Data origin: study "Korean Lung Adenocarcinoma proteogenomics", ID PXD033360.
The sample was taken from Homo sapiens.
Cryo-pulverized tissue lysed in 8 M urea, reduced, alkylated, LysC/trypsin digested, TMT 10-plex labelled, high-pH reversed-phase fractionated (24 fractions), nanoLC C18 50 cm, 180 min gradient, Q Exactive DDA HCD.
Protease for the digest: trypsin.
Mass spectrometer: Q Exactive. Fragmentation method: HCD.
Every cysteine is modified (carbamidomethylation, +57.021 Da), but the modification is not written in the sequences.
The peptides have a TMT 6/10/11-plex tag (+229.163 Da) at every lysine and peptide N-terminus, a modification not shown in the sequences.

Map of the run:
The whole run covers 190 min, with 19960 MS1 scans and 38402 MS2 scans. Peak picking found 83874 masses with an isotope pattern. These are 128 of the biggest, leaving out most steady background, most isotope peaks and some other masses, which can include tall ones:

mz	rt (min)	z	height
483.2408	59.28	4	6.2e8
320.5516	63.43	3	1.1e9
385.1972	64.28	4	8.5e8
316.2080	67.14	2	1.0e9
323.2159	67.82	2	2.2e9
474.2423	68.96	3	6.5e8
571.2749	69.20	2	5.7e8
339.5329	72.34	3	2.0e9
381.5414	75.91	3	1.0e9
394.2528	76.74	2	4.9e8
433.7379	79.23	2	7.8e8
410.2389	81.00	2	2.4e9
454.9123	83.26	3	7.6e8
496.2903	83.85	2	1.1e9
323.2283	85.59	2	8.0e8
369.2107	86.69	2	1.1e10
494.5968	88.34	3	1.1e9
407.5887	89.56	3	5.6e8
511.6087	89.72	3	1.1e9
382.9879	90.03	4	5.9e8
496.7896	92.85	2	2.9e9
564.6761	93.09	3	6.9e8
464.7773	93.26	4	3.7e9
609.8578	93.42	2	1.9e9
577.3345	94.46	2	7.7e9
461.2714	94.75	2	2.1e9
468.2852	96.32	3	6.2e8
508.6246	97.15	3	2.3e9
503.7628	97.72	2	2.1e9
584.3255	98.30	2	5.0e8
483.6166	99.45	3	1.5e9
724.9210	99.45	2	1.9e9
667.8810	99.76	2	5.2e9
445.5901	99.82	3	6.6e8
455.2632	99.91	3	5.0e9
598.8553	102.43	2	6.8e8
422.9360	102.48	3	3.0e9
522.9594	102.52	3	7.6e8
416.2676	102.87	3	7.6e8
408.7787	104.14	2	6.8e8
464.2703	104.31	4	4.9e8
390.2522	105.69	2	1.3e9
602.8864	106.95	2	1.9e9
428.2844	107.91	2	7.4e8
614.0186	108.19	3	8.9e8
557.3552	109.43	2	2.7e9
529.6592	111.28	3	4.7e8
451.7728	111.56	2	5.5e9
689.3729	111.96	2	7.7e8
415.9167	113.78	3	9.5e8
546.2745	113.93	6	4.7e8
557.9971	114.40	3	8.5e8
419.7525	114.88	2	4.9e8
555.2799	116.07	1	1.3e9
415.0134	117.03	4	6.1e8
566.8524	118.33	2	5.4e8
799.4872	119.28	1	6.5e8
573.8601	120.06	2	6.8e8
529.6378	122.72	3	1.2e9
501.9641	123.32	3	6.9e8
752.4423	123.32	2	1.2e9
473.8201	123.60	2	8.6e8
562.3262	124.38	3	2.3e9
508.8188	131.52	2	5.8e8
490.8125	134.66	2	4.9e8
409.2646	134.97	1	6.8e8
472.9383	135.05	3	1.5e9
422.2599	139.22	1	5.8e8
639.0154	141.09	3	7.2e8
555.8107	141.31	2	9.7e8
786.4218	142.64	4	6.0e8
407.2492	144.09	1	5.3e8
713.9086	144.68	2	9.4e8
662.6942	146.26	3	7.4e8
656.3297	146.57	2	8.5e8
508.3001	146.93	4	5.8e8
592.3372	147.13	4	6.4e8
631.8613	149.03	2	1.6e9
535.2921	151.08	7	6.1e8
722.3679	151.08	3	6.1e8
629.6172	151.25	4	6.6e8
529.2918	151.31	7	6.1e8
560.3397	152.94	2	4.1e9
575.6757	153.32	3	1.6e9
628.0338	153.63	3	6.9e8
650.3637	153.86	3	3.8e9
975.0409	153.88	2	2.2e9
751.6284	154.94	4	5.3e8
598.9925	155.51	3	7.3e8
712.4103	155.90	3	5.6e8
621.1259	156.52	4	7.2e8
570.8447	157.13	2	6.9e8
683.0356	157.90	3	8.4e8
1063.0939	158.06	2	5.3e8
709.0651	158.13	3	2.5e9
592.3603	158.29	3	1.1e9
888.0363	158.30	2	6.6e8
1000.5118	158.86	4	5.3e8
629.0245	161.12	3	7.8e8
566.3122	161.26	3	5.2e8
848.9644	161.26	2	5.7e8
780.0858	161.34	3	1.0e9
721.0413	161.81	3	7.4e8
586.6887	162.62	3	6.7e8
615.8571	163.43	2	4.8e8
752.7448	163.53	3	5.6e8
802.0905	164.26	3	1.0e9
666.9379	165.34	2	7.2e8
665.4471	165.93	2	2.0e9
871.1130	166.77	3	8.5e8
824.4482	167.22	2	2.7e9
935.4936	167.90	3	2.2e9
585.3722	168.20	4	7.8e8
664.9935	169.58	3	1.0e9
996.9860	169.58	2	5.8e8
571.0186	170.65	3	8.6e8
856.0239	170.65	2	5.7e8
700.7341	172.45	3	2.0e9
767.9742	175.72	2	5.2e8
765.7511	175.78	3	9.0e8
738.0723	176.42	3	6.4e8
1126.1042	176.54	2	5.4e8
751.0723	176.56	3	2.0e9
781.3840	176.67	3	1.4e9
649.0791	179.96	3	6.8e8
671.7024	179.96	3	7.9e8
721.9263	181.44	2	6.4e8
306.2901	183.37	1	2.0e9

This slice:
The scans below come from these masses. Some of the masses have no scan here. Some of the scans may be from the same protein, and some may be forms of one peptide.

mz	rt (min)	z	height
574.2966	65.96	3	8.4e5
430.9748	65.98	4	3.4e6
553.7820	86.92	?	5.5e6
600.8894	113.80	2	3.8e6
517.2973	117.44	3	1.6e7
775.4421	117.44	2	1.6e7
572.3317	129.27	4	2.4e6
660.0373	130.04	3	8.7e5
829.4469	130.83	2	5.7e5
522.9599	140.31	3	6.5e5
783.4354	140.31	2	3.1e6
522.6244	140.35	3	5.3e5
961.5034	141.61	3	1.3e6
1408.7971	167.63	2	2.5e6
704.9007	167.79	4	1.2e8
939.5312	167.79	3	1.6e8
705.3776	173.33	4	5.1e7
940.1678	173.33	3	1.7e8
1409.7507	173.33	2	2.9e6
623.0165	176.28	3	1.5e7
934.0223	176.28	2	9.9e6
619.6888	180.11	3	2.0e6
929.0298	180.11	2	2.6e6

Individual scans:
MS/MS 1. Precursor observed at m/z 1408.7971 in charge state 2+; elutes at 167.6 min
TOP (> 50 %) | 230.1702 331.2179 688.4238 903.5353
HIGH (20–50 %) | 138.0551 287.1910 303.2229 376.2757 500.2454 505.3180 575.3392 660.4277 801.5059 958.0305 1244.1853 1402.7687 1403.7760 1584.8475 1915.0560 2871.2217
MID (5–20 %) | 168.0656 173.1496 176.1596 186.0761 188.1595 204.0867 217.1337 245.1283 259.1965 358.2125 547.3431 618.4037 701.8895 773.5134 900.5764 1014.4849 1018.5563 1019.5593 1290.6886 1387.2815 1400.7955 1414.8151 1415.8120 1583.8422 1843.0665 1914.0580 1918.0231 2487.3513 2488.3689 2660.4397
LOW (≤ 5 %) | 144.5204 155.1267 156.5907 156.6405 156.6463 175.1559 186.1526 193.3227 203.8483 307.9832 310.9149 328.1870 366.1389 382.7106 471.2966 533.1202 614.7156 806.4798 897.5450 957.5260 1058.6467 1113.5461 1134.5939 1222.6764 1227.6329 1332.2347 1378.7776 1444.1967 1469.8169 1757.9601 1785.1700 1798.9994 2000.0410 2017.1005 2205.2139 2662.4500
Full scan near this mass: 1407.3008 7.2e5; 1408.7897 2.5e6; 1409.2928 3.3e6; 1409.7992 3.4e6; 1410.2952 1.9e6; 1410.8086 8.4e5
Fragment ions: y1+ +K (376.2757); y2+ +E (505.3180); y3+ +I (618.4037); y5+ +ST (806.4798); y6+ +P (903.5353); y7+ +D (1018.5563); y10+ +LRD (1402.7687); y10++ (701.8895); b1+ +T (331.2179); b3+ +PF (575.3392); b4+ +L (688.4238); b5+ +L (801.5059); b6+ +V (900.5764); b8+ +GT (1058.6467); b11+ +QID (1414.8151); b15+ (1914.0580); b15++ (957.5260); a1+ (303.2229); a3+ (547.3431); a4+ (660.4277); a5+ (773.5134); internal PF-CO (217.1337); internal PF (245.1283); internal PFL (358.2125); internal PFLL (471.2966); internal DLRD (500.2454); whole tag (230.1702); y7+ iso1 (1019.5593); y10+ iso1 (1403.7760)
Possible peptides:
1) TPFLLVGTQIDLRDDPSTIEK (0.99)
Protein: Cell division control protein 42 homolog (CDC42, P60953)

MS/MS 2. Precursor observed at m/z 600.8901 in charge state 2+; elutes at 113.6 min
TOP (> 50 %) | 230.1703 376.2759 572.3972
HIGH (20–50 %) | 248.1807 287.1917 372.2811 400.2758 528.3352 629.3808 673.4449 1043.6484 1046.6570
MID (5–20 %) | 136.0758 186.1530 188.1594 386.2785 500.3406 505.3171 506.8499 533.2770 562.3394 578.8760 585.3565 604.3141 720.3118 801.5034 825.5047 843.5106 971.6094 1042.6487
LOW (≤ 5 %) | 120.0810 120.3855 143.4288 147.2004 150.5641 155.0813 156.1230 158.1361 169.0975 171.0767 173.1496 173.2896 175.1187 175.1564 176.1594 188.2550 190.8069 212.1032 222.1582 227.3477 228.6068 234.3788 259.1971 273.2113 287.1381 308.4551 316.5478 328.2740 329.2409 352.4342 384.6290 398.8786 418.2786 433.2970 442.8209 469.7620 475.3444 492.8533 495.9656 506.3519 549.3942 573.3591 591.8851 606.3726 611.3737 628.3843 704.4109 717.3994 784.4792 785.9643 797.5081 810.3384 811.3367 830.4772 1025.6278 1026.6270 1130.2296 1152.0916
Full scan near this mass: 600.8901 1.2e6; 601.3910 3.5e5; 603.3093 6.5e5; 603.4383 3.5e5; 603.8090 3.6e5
Fragment ions: y1+ +K (376.2759); y2+ +V (475.3444); y3+ +P (572.3972); y4+ +T (673.4449); y5+ +Q (801.5034); b1+ +G (287.1917); b2+ +L (400.2758); b3+ +Q (528.3352); b4+ +T (629.3808); b6+ +PV (825.5047); y5-NH3+ (784.4792); b4-H2O+ (611.3737); a1+ (259.1971); a2+ (372.2811); a3+ (500.3406); a6+ (797.5081); prec-H2O++ (591.8851); whole tag (230.1703)
Possible peptides:
1) GLQTPVK (0.99)
Protein: Synemin (SYNM, O15061)

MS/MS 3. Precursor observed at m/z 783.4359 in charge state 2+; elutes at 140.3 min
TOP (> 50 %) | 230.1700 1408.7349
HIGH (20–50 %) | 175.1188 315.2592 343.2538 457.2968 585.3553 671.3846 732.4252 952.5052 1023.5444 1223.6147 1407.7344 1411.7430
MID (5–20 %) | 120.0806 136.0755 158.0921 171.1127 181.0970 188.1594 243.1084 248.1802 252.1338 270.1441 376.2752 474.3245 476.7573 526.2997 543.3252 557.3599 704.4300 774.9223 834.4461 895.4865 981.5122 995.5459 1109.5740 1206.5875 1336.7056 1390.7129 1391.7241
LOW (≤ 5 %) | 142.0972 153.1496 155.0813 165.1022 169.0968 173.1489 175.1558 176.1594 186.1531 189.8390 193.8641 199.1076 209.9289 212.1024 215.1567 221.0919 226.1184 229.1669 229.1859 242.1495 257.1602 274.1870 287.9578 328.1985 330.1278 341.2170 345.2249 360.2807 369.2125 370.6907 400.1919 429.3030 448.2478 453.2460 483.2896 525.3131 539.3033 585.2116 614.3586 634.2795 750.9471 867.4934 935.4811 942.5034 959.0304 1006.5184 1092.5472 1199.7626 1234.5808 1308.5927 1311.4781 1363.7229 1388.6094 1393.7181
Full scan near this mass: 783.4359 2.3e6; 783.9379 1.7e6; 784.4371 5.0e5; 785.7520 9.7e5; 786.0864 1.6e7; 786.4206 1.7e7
Fragment ions: y1+ +R (175.1188); y2+ +V (274.1870); y3+ +A (345.2249); y5+ +PT (543.3252); y6+ +A (614.3586); y7+ +G (671.3846); y8+ +Y (834.4461); y9+ +F (981.5122); y10+ +Q (1109.5740); y11+ +N (1223.6147); b1+ +I (343.2538); b2+ +N (457.2968); b3+ +Q (585.3553); b4+ +F (732.4252); b5+ +Y (895.4865); b6+ +G (952.5052); b7+ +A (1023.5444); y1-NH3+ (158.0921); y2-NH3+ (257.1602); y3-NH3+ (328.1985); y5-H2O+ (525.3131); y5-NH3+ (526.2997); y10-NH3+ (1092.5472); y11-NH3+ (1206.5875); b6-NH3+ (935.4811); b7-NH3+ (1006.5184); a1+ (315.2592); a2+ (429.3030); a3+ (557.3599); a4+ (704.4300); a5+ (867.4934); a7+ (995.5459); prec-NH3++ (774.9223); internal AP (169.0968); internal AV (171.1127); internal PT-H2O (181.0970); internal PT (199.1076); internal YG (221.0919); internal GAP (226.1184); internal NQ (243.1084); internal APT-H2O (252.1338); internal APT (270.1441); internal PTAV (369.2125); imm F (120.0806); imm Y (136.0755); whole tag (230.1700)
Possible peptides:
1) INQFYGAPTAVR (0.99)
Protein: Acetyl-coenzyme A synthetase 2-like, mitochondrial (ACSS1, Q9NUB1)

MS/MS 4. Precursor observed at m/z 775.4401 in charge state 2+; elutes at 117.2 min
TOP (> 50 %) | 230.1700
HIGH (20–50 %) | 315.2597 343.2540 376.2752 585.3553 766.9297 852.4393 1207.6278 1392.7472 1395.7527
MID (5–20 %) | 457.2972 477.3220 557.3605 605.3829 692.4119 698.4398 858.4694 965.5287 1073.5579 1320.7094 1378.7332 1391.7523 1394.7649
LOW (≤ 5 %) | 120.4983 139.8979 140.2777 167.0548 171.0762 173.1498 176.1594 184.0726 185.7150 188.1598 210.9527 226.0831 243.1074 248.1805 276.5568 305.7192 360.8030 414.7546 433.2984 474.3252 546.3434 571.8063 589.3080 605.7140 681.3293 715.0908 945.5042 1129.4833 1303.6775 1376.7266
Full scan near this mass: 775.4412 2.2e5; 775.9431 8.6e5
Fragment ions: y1+ +K (376.2752); y2+ +T (477.3220); y3+ +Q (605.3829); y4+ +S (692.4119); y5+ +C (852.4393); y6+ +L (965.5287); y8+ +NQ (1207.6278); b1+ +I (343.2540); b2+ +N (457.2972); b3+ +Q (585.3553); b4+ +L (698.4398); b5+ +C (858.4694); b6+ +S (945.5042); b7+ +Q (1073.5579); a1+ (315.2597); a3+ (557.3605); prec-NH3++ (766.9297); internal NQ (243.1074); whole tag (230.1700)
Possible peptides:
1) INQLCSQTK (0.99)
Protein: Gamma-interferon-inducible protein 16 (IFI16, Q16666)

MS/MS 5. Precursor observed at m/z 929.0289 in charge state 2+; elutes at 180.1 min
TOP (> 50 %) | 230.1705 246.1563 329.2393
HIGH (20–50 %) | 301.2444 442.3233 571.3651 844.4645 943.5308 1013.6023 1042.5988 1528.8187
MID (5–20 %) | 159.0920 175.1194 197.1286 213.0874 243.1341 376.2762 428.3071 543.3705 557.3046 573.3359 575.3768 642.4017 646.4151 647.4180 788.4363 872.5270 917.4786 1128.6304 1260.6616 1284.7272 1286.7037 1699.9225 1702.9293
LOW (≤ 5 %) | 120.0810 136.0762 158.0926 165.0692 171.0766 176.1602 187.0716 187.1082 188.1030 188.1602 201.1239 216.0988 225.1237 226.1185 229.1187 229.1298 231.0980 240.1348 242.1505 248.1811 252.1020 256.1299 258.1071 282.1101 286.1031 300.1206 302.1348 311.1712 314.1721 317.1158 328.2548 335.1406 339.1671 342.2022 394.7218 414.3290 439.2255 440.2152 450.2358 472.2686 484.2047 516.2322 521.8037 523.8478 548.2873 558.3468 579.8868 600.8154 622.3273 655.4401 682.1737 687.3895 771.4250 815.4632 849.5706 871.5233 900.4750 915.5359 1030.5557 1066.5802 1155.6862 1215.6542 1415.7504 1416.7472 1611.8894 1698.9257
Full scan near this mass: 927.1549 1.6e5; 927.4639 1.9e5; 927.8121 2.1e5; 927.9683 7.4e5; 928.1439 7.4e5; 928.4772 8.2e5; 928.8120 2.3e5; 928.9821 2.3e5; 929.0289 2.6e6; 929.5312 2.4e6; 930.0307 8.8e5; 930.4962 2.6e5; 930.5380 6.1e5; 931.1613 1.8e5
Fragment ions: y1+ +R (175.1194); y2+ +A (246.1563); y5+ +VLD (573.3359); y7+ +LE (815.4632); y9+ +VV (1013.6023); y10+ +D (1128.6304); y11+ +S (1215.6542); y12+ +A (1286.7037); y13+ +E (1415.7504); y14+ +I (1528.8187); b1+ +V (329.2393); b2+ +I (442.3233); b3+ +E (571.3651); b4+ +A (642.4017); b6+ +SD (844.4645); b7+ +V (943.5308); b8+ +V (1042.5988); b9+ +L (1155.6862); b10+ +E (1284.7272); b13+ +VLD (1611.8894); y1-NH3+ (158.0926); y2-NH3+ (229.1298); a1+ (301.2444); a2+ (414.3290); a3+ (543.3705); a7+ (915.5359); internal DA (187.0716); internal EV-CO (201.1239); internal IE-H2O (225.1237); internal EV (229.1187); internal IE (243.1341); internal SDV (302.1348); internal IEA (314.1721); internal VLE (342.2022); whole tag (230.1705); y13+ iso1 (1416.7472)
Possible peptides:
1) VIEASDVVLEVLDAR (0.99)
Protein: Guanine nucleotide-binding protein-like 3 (GNL3, Q9BVP2)

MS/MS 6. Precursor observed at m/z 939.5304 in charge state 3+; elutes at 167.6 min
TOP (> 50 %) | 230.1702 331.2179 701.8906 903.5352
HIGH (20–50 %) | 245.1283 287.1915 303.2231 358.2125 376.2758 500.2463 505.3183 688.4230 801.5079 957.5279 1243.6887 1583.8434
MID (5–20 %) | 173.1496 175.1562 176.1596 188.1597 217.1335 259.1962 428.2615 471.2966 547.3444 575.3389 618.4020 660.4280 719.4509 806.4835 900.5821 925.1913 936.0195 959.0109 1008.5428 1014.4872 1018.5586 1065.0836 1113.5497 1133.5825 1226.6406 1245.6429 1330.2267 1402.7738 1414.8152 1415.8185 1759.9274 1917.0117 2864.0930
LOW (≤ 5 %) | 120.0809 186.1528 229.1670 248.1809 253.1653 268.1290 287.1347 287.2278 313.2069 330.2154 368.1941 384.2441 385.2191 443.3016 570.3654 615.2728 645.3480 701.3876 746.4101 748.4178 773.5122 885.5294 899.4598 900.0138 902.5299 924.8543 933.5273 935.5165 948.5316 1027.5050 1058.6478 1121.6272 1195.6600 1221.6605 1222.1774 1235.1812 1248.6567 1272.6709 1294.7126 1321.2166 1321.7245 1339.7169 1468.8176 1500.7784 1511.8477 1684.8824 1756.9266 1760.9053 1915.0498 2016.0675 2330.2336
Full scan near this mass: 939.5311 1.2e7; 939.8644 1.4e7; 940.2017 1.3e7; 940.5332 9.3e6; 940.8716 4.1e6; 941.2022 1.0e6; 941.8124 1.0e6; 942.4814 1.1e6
Same neutral mass as scan 1, in a different charge state and at about the same time. Shared peaks include that scan's y1+, y2+, y3+, y5+, y6+, y7+, y10+ and y10++.
Fragment ions: y1+ +K (376.2758); y2+ +E (505.3183); y2++ (253.1653); y3+ +I (618.4020); y4+ +T (719.4509); y5+ +S (806.4835); y6+ +P (903.5352); y7+ +D (1018.5586); y8+ +D (1133.5825); y9++ +R (645.3480); y10+ +L (1402.7738); y10++ (701.8906); y15+ (1917.0117); y15++ (959.0109); y16+ +V (2016.0675); y16++ (1008.5428); y17++ +L (1065.0836); y18++ +L (1121.6272); y20++ +PF (1243.6887); b1+ +T (331.2179); b3+ +PF (575.3389); b4+ +L (688.4230); b5+ +L (801.5079); b6+ +V (900.5821); b8+ +GT (1058.6478); b11+ +QID (1414.8152); b14++ +LRD (900.0138); b15++ +D (957.5279); y6-H2O+ (885.5294); y9-NH3+ (1272.6709); y11-NH3+ (1500.7784); y20-NH3++ (1235.1812); b15-H2O++ (948.5316); a1+ (303.2231); a3+ (547.3444); a4+ (660.4280); a5+ (773.5122); prec-H2O+++ (933.5273); internal PF-CO (217.1335); internal PF (245.1283); internal GTQ (287.1347); internal PFL (358.2125); internal DLR (385.2191); internal PFLL (471.2966); internal DLRD (500.2463); internal PFLLV (570.3654); imm F (120.0809); whole tag (230.1702); b11+ iso1 (1415.8185)
Possible peptides:
1) TPFLLVGTQIDLRDDPSTIEK (0.99)
Protein: Cell division control protein 42 homolog (CDC42, P60953)

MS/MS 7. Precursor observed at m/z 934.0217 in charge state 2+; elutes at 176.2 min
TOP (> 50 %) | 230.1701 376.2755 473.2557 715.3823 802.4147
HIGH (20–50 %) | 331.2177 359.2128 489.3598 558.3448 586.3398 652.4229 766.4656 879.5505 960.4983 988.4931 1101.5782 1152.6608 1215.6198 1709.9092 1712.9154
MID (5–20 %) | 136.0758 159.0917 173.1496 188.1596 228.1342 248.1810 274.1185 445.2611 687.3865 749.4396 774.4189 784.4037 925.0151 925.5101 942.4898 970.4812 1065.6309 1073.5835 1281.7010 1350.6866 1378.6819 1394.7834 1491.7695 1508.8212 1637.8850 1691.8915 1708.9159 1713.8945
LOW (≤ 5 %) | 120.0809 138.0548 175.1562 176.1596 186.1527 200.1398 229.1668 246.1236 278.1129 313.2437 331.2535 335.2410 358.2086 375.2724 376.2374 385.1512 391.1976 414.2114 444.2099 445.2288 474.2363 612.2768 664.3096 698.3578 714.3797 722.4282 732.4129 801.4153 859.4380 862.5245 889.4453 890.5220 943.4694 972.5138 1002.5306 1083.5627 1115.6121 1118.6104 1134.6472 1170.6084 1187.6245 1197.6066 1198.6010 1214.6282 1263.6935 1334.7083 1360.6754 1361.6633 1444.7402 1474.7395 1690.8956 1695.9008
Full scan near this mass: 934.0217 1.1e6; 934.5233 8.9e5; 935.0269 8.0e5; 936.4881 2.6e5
Fragment ions: y1+ +K (376.2755); y2+ +L (489.3598); y3+ +Y (652.4229); y4+ +N (766.4656); y5+ +L (879.5505); y6+ +W (1065.6309); y7+ +S (1152.6608); y8+ +E (1281.7010); y9+ +L (1394.7834); y10+ +N (1508.8212); b1+ +E (359.2128); b2+ +N (473.2557); b3+ +L (586.3398); b4+ +E (715.3823); b5+ +S (802.4147); b6+ +W (988.4931); b7+ +L (1101.5782); b8+ +N (1215.6198); b9+ +Y (1378.6819); b10+ +L (1491.7695); y4-NH3+ (749.4396); y5-NH3+ (862.5245); y7-H2O+ (1134.6472); y8-H2O+ (1263.6935); b4-NH3+ (698.3578); b5-H2O+ (784.4037); b6-H2O+ (970.4812); b7-H2O+ (1083.5627); b8-H2O+ (1197.6066); b8-NH3+ (1198.6010); b9-H2O+ (1360.6754); b9-NH3+ (1361.6633); b10-NH3+ (1474.7395); a1+ (331.2177); a2+ (445.2611); a3+ (558.3448); a4+ (687.3865); a5+ (774.4189); a6+ (960.4983); a7+ (1073.5835); a8+ (1187.6245); a9+ (1350.6866); prec-H2O++ (925.0151); prec-NH3++ (925.5101); internal NL-CO (200.1398); internal NL (228.1342); internal SW-CO (246.1236); internal SW (274.1185); internal NY (278.1129); internal LNY (391.1976); internal WLN (414.2114); internal NLES (444.2099); imm Y (136.0758); imm W (159.0917); whole tag (230.1701)
Possible peptides:
1) ENLESWLNYLK (0.99)
Protein: Guanine nucleotide-binding protein-like 3 (GNL3, Q9BVP2)

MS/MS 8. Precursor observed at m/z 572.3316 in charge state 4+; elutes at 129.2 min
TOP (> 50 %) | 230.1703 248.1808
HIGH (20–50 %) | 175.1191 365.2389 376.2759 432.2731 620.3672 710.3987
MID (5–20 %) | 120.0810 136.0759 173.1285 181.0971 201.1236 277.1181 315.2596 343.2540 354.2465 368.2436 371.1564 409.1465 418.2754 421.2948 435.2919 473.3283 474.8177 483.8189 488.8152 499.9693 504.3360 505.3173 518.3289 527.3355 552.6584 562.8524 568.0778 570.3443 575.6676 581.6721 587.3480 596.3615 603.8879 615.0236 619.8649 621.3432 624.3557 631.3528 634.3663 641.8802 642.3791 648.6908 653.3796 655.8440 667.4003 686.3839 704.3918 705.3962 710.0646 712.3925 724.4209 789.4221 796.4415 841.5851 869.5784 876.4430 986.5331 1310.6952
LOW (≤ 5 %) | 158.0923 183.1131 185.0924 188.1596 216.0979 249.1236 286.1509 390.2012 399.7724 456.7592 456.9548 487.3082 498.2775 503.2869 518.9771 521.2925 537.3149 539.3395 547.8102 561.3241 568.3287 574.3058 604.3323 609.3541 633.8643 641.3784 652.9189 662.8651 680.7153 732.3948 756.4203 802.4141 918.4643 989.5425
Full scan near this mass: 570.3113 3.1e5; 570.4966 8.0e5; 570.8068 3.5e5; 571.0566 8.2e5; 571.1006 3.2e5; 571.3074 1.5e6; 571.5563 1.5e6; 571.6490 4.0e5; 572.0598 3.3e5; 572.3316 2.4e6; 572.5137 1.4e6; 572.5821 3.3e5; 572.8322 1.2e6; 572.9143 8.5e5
Fragment ions: no ion series assigned
Possible peptides: unassigned

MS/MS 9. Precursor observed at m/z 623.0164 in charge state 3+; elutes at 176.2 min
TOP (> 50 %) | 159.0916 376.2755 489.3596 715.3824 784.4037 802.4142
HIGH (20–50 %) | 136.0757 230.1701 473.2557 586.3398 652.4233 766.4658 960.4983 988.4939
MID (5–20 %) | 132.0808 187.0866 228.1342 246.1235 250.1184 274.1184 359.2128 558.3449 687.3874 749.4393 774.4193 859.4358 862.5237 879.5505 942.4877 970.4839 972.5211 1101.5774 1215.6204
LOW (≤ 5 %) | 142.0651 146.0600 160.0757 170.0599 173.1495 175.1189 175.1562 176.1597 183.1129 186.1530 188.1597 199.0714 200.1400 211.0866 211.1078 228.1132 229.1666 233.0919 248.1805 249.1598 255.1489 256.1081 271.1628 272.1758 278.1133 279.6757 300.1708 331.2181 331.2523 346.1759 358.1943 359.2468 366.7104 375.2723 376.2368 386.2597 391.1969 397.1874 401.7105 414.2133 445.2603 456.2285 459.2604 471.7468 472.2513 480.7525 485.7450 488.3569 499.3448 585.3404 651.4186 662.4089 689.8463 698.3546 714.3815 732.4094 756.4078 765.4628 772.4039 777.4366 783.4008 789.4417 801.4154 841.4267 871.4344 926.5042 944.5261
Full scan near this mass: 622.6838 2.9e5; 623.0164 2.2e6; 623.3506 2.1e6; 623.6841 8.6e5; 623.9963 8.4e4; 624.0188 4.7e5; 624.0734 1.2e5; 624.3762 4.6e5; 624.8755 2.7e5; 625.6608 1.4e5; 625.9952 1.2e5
Same neutral mass as scan 7, in a different charge state and at about the same time. The peaks in common include that scan's b6+, b7+, b8+, y1+, y2+, y3+, y4+ and y5+.
Fragment ions: y1+ +K (376.2755); y2+ +L (489.3596); y3+ +Y (652.4233); y4+ +N (766.4658); y5+ +L (879.5505); b1+ +E (359.2128); b2+ +N (473.2557); b3+ +L (586.3398); b4+ +E (715.3824); b5+ +S (802.4142); b6+ +W (988.4939); b7+ +L (1101.5774); b8+ +N (1215.6204); y1-NH3+ (359.2468); y4-NH3+ (749.4393); y5-NH3+ (862.5237); b2-NH3+ (456.2285); b4-NH3+ (698.3546); b5-H2O+ (784.4037); b6-H2O+ (970.4839); a1+ (331.2181); a2+ (445.2603); a3+ (558.3449); a4+ (687.3874); a5+ (774.4193); a6+ (960.4983); internal NL-CO (200.1400); internal NL (228.1342); internal SW-CO (246.1235); internal NY-CO (250.1184); internal SW-H2O (256.1081); internal WL-CO (272.1758); internal SW (274.1184); internal NY (278.1133); internal WL (300.1708); internal LNY (391.1969); internal WLN (414.2133); imm Y (136.0757); imm W (159.0916); whole tag (230.1701)
Possible peptides:
1) ENLESWLNYLK (0.99)
Protein: Guanine nucleotide-binding protein-like 3 (GNL3, Q9BVP2)

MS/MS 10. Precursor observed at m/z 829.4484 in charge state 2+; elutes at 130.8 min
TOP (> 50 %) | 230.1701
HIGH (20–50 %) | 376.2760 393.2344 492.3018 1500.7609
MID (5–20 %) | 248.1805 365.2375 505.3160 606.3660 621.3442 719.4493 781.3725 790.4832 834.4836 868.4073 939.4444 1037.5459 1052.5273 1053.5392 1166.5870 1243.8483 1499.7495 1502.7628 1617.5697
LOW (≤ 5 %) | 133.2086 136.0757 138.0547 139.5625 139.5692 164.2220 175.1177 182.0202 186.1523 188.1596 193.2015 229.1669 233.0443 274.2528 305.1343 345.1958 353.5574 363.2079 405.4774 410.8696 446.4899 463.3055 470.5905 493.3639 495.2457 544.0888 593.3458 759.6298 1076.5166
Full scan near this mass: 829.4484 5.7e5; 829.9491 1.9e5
Fragment ions: y1+ +K (376.2760); y2+ +Q(deam) (505.3160); y3+ +T (606.3660); y4+ +L (719.4493); y5+ +A (790.4832); y7+ +CS (1037.5459); y8+ +E (1166.5870); b1+ +Y (393.2344); b2+ +V (492.3018); b3+ +E (621.3442); b4+ +C (781.3725); b5+ +S (868.4073); b6+ +A (939.4444); b7+ +L (1052.5273); a1+ (365.2375); a3+ (593.3458); imm Y (136.0757); whole tag (230.1701); b7+ iso1 (1053.5392)
Possible peptides:
1) YVECSALTQ(deam)K (0.99)
Protein: Cell division control protein 42 homolog (CDC42, P60953) (or a close relative)

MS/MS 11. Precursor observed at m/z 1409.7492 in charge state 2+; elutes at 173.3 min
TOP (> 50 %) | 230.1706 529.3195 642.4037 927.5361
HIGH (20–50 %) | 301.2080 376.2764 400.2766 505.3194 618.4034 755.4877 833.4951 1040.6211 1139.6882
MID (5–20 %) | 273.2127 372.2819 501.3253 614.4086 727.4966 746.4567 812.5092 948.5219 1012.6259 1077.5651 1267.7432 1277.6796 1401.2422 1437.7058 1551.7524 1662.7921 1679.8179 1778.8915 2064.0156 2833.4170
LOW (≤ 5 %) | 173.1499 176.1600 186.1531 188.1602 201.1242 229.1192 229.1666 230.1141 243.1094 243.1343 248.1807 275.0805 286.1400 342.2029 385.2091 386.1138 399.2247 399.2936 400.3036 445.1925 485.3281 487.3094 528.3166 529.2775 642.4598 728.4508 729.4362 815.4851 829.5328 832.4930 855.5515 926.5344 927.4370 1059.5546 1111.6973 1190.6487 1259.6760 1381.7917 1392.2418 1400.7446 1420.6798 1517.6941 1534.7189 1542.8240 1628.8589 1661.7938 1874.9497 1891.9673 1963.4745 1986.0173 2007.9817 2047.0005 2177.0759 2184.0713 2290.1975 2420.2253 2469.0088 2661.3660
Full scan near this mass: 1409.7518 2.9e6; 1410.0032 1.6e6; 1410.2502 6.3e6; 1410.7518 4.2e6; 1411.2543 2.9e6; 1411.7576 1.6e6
Fragment ions: y1+ +K (376.2764); y2+ +E (505.3194); y3+ +I (618.4034); y4+ +Q (746.4567); y5+ +S (833.4951); y6+ +D (948.5219); y7+ +E (1077.5651); y8+ +L (1190.6487); y9+ +S (1277.6796); y10+ +C (1437.7058); y11+ +N (1551.7524); y12+ +Q (1679.8179); y13+ +V (1778.8915); y14+ +I (1891.9673); y16+ +GD (2064.0156); y18+ +LL (2290.1975); b1+ +A (301.2080); b2+ +V (400.2766); b3+ +E (529.3195); b4+ +L (642.4037); b5+ +L (755.4877); b6+ +G (812.5092); b7+ +D (927.5361); b8+ +I (1040.6211); b9+ +V (1139.6882); b10+ +Q (1267.7432); b11+ +N (1381.7917); b13+ +CS (1628.8589); b16+ +LED (1986.0173); y2-H2O+ (487.3094); y4-H2O+ (728.4508); y4-NH3+ (729.4362); y5-H2O+ (815.4851); y7-H2O+ (1059.5546); y9-H2O+ (1259.6760); y10-NH3+ (1420.6798); y11-NH3+ (1534.7189); y12-H2O+ (1661.7938); y12-NH3+ (1662.7921); y14-NH3+ (1874.9497); y16-NH3+ (2047.0005); b18-NH3+ (2184.0713); a1+ (273.2127); a2+ (372.2819); a3+ (501.3253); a4+ (614.4086); a5+ (727.4966); a8+ (1012.6259); a9+ (1111.6973); prec-H2O++ (1400.7446); prec-NH3++ (1401.2422); internal SL (201.1242); internal VE (229.1192); internal QN (243.1094); internal EL (243.1343); internal NC (275.0805); internal LGD (286.1400); internal VEL (342.2029); internal GDIV (385.2091); internal LLGD (399.2247); internal SLED (445.1925); whole tag (230.1706)
Possible peptides:
1) AVELLGDIVQNCSLEDSQIEK (0.99)
Protein: Cytochrome b-c1 complex subunit 1, mitochondrial (UQCRC1, P31930)

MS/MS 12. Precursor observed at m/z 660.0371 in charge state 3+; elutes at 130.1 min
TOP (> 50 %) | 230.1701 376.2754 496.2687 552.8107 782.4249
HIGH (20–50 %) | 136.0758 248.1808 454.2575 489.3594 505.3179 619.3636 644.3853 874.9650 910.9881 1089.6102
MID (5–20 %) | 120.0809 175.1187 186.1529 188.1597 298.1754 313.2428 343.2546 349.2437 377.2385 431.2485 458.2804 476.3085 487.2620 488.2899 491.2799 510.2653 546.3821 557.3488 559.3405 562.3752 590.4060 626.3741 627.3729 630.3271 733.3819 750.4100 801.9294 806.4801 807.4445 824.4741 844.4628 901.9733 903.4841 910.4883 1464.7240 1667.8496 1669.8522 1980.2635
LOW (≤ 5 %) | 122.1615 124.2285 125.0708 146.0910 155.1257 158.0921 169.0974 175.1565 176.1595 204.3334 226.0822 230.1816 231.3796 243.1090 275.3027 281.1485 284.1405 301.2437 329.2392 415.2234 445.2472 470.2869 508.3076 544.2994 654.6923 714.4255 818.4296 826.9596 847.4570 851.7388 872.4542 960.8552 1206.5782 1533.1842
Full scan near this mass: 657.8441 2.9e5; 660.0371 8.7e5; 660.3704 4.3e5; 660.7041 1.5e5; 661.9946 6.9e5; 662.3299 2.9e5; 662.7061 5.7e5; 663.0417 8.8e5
Fragment ions: y1+ +K (376.2754); y2+ +I (489.3594); y3+ +T (590.4060); y5+ +SE (806.4801); y7+ +PW (1089.6102); b1+ +F (377.2385); b2+ +N (491.2799); b4+ +QN (733.3819); b5++ +R (445.2472); b8++ +PWS (630.3271); b5-NH3+ (872.4542); a1+ (349.2437); imm F (120.0809); whole tag (230.1701)
Possible peptides:
1) FNQNRPWSETIK (0.95)
Protein: Mediator of RNA polymerase II transcription subunit 1 (MED1, Q15648)

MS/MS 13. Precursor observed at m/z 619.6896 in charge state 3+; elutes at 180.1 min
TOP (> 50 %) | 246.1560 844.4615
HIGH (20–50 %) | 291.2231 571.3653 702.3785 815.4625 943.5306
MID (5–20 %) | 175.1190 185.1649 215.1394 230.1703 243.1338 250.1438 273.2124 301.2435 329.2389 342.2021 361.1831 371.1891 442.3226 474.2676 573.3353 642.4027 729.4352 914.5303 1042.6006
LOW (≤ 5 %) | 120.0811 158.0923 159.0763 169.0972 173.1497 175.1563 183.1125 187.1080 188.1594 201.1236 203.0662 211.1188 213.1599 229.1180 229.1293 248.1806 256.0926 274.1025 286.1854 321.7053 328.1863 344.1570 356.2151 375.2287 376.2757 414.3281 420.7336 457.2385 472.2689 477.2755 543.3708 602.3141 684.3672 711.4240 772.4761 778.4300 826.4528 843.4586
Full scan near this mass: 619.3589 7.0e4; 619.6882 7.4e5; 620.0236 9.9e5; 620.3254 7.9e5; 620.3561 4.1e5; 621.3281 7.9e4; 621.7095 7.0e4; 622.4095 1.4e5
Same neutral mass as scan 5, in a different charge state and at about the same time. Recurring here: scan 5's b4+, b6+, b7+, b8+, y1+, y2+, y5+ and y7+.
Fragment ions: y1+ +R (175.1190); y2+ +A (246.1560); y3+ +D (361.1831); y4+ +L (474.2676); y5+ +V (573.3353); y6+ +E (702.3785); y7+ +L (815.4625); y8+ +V (914.5303); b1+ +V (329.2389); b2+ +I (442.3226); b3+ +E (571.3653); b4+ +A (642.4027); b5+ +S (729.4352); b6+ +D (844.4615); b7+ +V (943.5306); b8+ +V (1042.6006); y1-NH3+ (158.0923); y2-NH3+ (229.1293); y3-NH3+ (344.1570); y4-NH3+ (457.2385); y6-H2O+ (684.3672); b5-H2O+ (711.4240); b6-H2O+ (826.4528); a1+ (301.2435); a2+ (414.3281); a3+ (543.3708); internal AS (159.0763); internal VL-CO (185.1649); internal EV-CO (201.1236); internal SD (203.0662); internal VL (213.1599); internal IE-CO (215.1394); internal EV (229.1180); internal IE (243.1338); internal ASD-H2O (256.0926); internal ASD (274.1025); internal VLD (328.1863); internal VLE (342.2021); whole tag (230.1703)
Possible peptides:
1) VIEASDVVLEVLDAR (0.99)
Protein: Guanine nucleotide-binding protein-like 3 (GNL3, Q9BVP2)

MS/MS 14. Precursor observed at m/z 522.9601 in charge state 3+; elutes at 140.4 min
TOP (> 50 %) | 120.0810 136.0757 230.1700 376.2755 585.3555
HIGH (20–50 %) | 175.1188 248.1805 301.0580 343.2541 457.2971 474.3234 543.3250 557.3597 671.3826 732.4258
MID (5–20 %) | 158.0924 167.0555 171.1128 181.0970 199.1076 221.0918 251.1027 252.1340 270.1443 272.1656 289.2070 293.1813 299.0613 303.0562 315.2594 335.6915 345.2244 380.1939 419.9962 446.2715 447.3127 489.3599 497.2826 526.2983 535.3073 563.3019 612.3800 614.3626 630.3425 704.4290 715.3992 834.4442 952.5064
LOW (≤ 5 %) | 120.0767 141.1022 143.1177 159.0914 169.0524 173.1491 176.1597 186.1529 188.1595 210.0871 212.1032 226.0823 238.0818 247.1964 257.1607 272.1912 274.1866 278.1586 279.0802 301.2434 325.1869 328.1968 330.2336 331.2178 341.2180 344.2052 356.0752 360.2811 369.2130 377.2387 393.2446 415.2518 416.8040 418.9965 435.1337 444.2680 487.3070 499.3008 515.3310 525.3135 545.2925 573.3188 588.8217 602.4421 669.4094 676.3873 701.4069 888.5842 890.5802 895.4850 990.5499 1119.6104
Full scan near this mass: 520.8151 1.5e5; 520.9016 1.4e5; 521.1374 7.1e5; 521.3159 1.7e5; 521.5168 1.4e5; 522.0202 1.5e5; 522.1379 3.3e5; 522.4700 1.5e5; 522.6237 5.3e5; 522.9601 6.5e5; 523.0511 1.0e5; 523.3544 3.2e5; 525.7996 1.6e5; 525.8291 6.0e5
Fragment ions: y1+ +R (175.1188); y2+ +V (274.1866); y3+ +A (345.2244); y4+ +T (446.2715); y5+ +P (543.3250); y5++ (272.1656); y6+ +A (614.3626); y7+ +G (671.3826); y8+ +Y (834.4442); b1+ +I (343.2541); b2+ +N (457.2971); b3+ +Q (585.3555); b4+ +F (732.4258); b5+ +Y (895.4850); b6+ +G (952.5064); y1-NH3+ (158.0924); y2-NH3+ (257.1607); y3-NH3+ (328.1968); y5-H2O+ (525.3135); y5-NH3+ (526.2983); b4-NH3+ (715.3992); a1+ (315.2594); a3+ (557.3597); a4+ (704.4290); internal AV-CO (143.1177); internal AV (171.1128); internal PT-H2O (181.0970); internal PT (199.1076); internal YG (221.0918); internal APT-H2O (252.1340); internal APT (270.1443); internal PTAV (369.2130); imm F (120.0810); imm Y (136.0757); whole tag (230.1700)
Possible peptides:
1) INQFYGAPTAVR isolated at M+1 (0.99)
Protein: Acetyl-coenzyme A synthetase 2-like, mitochondrial (ACSS1, Q9NUB1)

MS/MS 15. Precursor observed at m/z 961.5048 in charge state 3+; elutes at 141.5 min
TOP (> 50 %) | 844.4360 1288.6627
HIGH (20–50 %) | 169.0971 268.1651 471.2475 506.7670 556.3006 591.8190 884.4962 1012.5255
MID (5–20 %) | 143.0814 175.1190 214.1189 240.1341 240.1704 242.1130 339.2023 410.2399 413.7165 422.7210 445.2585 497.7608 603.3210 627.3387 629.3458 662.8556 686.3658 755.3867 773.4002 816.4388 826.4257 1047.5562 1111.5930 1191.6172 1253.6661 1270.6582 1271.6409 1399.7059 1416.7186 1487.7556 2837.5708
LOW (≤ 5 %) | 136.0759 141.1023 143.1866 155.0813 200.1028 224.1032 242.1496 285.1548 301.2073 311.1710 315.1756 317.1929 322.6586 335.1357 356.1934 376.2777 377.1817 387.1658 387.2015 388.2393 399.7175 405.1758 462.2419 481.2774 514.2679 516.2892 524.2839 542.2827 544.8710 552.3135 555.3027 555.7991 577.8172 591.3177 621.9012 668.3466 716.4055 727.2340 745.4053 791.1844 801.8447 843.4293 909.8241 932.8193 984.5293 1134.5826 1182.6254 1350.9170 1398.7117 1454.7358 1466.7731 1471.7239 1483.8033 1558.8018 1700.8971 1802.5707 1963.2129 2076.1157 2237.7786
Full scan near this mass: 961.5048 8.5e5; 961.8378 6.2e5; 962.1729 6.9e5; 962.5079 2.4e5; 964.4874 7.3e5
Fragment ions: y1+ +R (175.1190); y3+ +AA (317.1929); y5+ +AQ (516.2892); y6+ +S (603.3210); y7+ +L (716.4055); y9+ +PA (884.4962); y10+ +Y (1047.5562); y10++ (524.2839); y11+ +S (1134.5826); y12+ +G (1191.6172); y13+ +P (1288.6627); y14+ +Q (1416.7186); y15+ +A (1487.7556); y16+ +A (1558.8018); b1+ +A (301.2073); b2+ +S (388.2393); b3+ +G (445.2585); b5+ +PS (629.3458); b6+ +G (686.3658); b7+ +S (773.4002); b8+ +A (844.4360); b10+ +PA (1012.5255); b11+ +V (1111.5930); b12+ +A (1182.6254); b13+ +A (1253.6661); b16+ +AAA (1466.7731); y13-H2O+ (1270.6582); y13-NH3+ (1271.6409); y14-H2O+ (1398.7117); y14-NH3+ (1399.7059); b7-H2O+ (755.3867); b8-H2O+ (826.4257); a7+ (745.4053); a8+ (816.4388); a10+ (984.5293); internal AP-CO (141.1023); internal AA (143.0814); internal GP (155.0813); internal AP (169.0971); internal AQ (200.1028); internal AAA (214.1189); internal SGP-H2O (224.1032); internal APA (240.1341); internal SGP (242.1130); internal AVA (242.1496); internal PAV (268.1651); internal AAAA (285.1548); internal APAV (339.2023); internal PGSY (405.1758); internal PAVAA (410.2399); internal PAVAAA (481.2774); imm Y (136.0759)
Possible peptides:
1) ASGPSGSAPAVAAAAAQPGSYPALSAQAAR (0.99)
Protein: Acetyl-coenzyme A synthetase 2-like, mitochondrial (ACSS1, Q9NUB1)

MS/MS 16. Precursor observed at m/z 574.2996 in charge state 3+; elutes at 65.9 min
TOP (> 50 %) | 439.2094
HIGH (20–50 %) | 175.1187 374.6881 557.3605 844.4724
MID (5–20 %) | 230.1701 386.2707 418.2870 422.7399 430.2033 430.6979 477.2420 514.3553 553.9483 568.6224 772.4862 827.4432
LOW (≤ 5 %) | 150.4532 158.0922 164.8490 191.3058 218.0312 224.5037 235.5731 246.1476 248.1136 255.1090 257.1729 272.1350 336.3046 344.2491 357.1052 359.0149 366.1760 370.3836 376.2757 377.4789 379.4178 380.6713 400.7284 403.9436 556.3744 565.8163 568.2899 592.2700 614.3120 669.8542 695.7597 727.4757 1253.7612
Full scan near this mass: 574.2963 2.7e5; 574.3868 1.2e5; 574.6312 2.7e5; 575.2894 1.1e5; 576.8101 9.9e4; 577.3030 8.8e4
Fragment ions: y1+ +R (175.1187); y4+ +STN (477.2420); y5+ +D (592.2700); y6++ +R (374.6881); y7++ +E (439.2094); b1+ +R (386.2707); b5+ (844.4724); b5++ (422.7399); y1-NH3+ (158.0922); y2-NH3+ (272.1350); y6-NH3++ (366.1760); y7-H2O++ (430.2033); y7-NH3++ (430.6979); b5-NH3+ (827.4432); b8-NH3++ (614.3120); prec-H2O+++ (568.2899); prec-NH3+++ (568.6224); whole tag (230.1701)
Possible peptides:
1) RIETDERDSTNR (0.95)
Protein: General transcription factor IIE subunit 1 (GTF2E1, P29083)

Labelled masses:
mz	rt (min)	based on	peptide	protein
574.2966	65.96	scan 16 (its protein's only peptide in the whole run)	RIETDERDSTNR	GTF2E1 (rests on one peptide)
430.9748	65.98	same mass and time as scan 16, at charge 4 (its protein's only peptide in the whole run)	RIETDERDSTNR	GTF2E1 (rests on one peptide)
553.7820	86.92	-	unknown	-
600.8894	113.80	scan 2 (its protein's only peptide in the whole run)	GLQTPVK	SYNM (rests on one peptide)
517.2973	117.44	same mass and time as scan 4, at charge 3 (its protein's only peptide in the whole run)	INQLCSQTK	IFI16 (rests on one peptide)
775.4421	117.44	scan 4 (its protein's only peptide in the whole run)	INQLCSQTK	IFI16 (rests on one peptide)
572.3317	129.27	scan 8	unknown	-
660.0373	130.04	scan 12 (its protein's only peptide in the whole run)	FNQNRPWSETIK	MED1 (rests on one peptide)
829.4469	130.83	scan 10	YVECSALTQ(deam)K	CDC42 (or a close relative)
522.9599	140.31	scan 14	INQFYGAPTAVR isolated at M+1	ACSS1
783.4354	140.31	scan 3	INQFYGAPTAVR	ACSS1
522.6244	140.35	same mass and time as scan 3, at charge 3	INQFYGAPTAVR	ACSS1
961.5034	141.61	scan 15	ASGPSGSAPAVAAAAAQPGSYPALSAQAAR	ACSS1
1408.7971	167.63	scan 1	TPFLLVGTQIDLRDDPSTIEK	CDC42
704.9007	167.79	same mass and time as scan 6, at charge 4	TPFLLVGTQIDLRDDPSTIEK	CDC42
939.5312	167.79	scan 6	TPFLLVGTQIDLRDDPSTIEK	CDC42
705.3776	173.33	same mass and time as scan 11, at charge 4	AVELLGDIVQNCSLEDSQIEK	UQCRC1
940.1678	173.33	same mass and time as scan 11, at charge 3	AVELLGDIVQNCSLEDSQIEK	UQCRC1
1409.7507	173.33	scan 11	AVELLGDIVQNCSLEDSQIEK	UQCRC1
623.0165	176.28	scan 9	ENLESWLNYLK	GNL3
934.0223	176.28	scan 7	ENLESWLNYLK	GNL3
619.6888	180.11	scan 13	VIEASDVVLEVLDAR	GNL3
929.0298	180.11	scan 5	VIEASDVVLEVLDAR	GNL3

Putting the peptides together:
- Scans 1, 6 and 10: 2 peptides of Cell division control protein 42 homolog (CDC42, P60953). These scans cover residues 108-128 and 154-163 of its 191 residues. 1 of the peptides could also come from a close relative.
- Scans 3, 14 and 15: 2 peptides of Acetyl-coenzyme A synthetase 2-like, mitochondrial (ACSS1, Q9NUB1). These scans cover residues 38-67 and 381-392 of its 689 residues.
- Scans 5, 7, 9 and 13: 2 peptides of Guanine nucleotide-binding protein-like 3 (GNL3, Q9BVP2). These scans cover residues 137-151 and 186-196 of its 549 residues.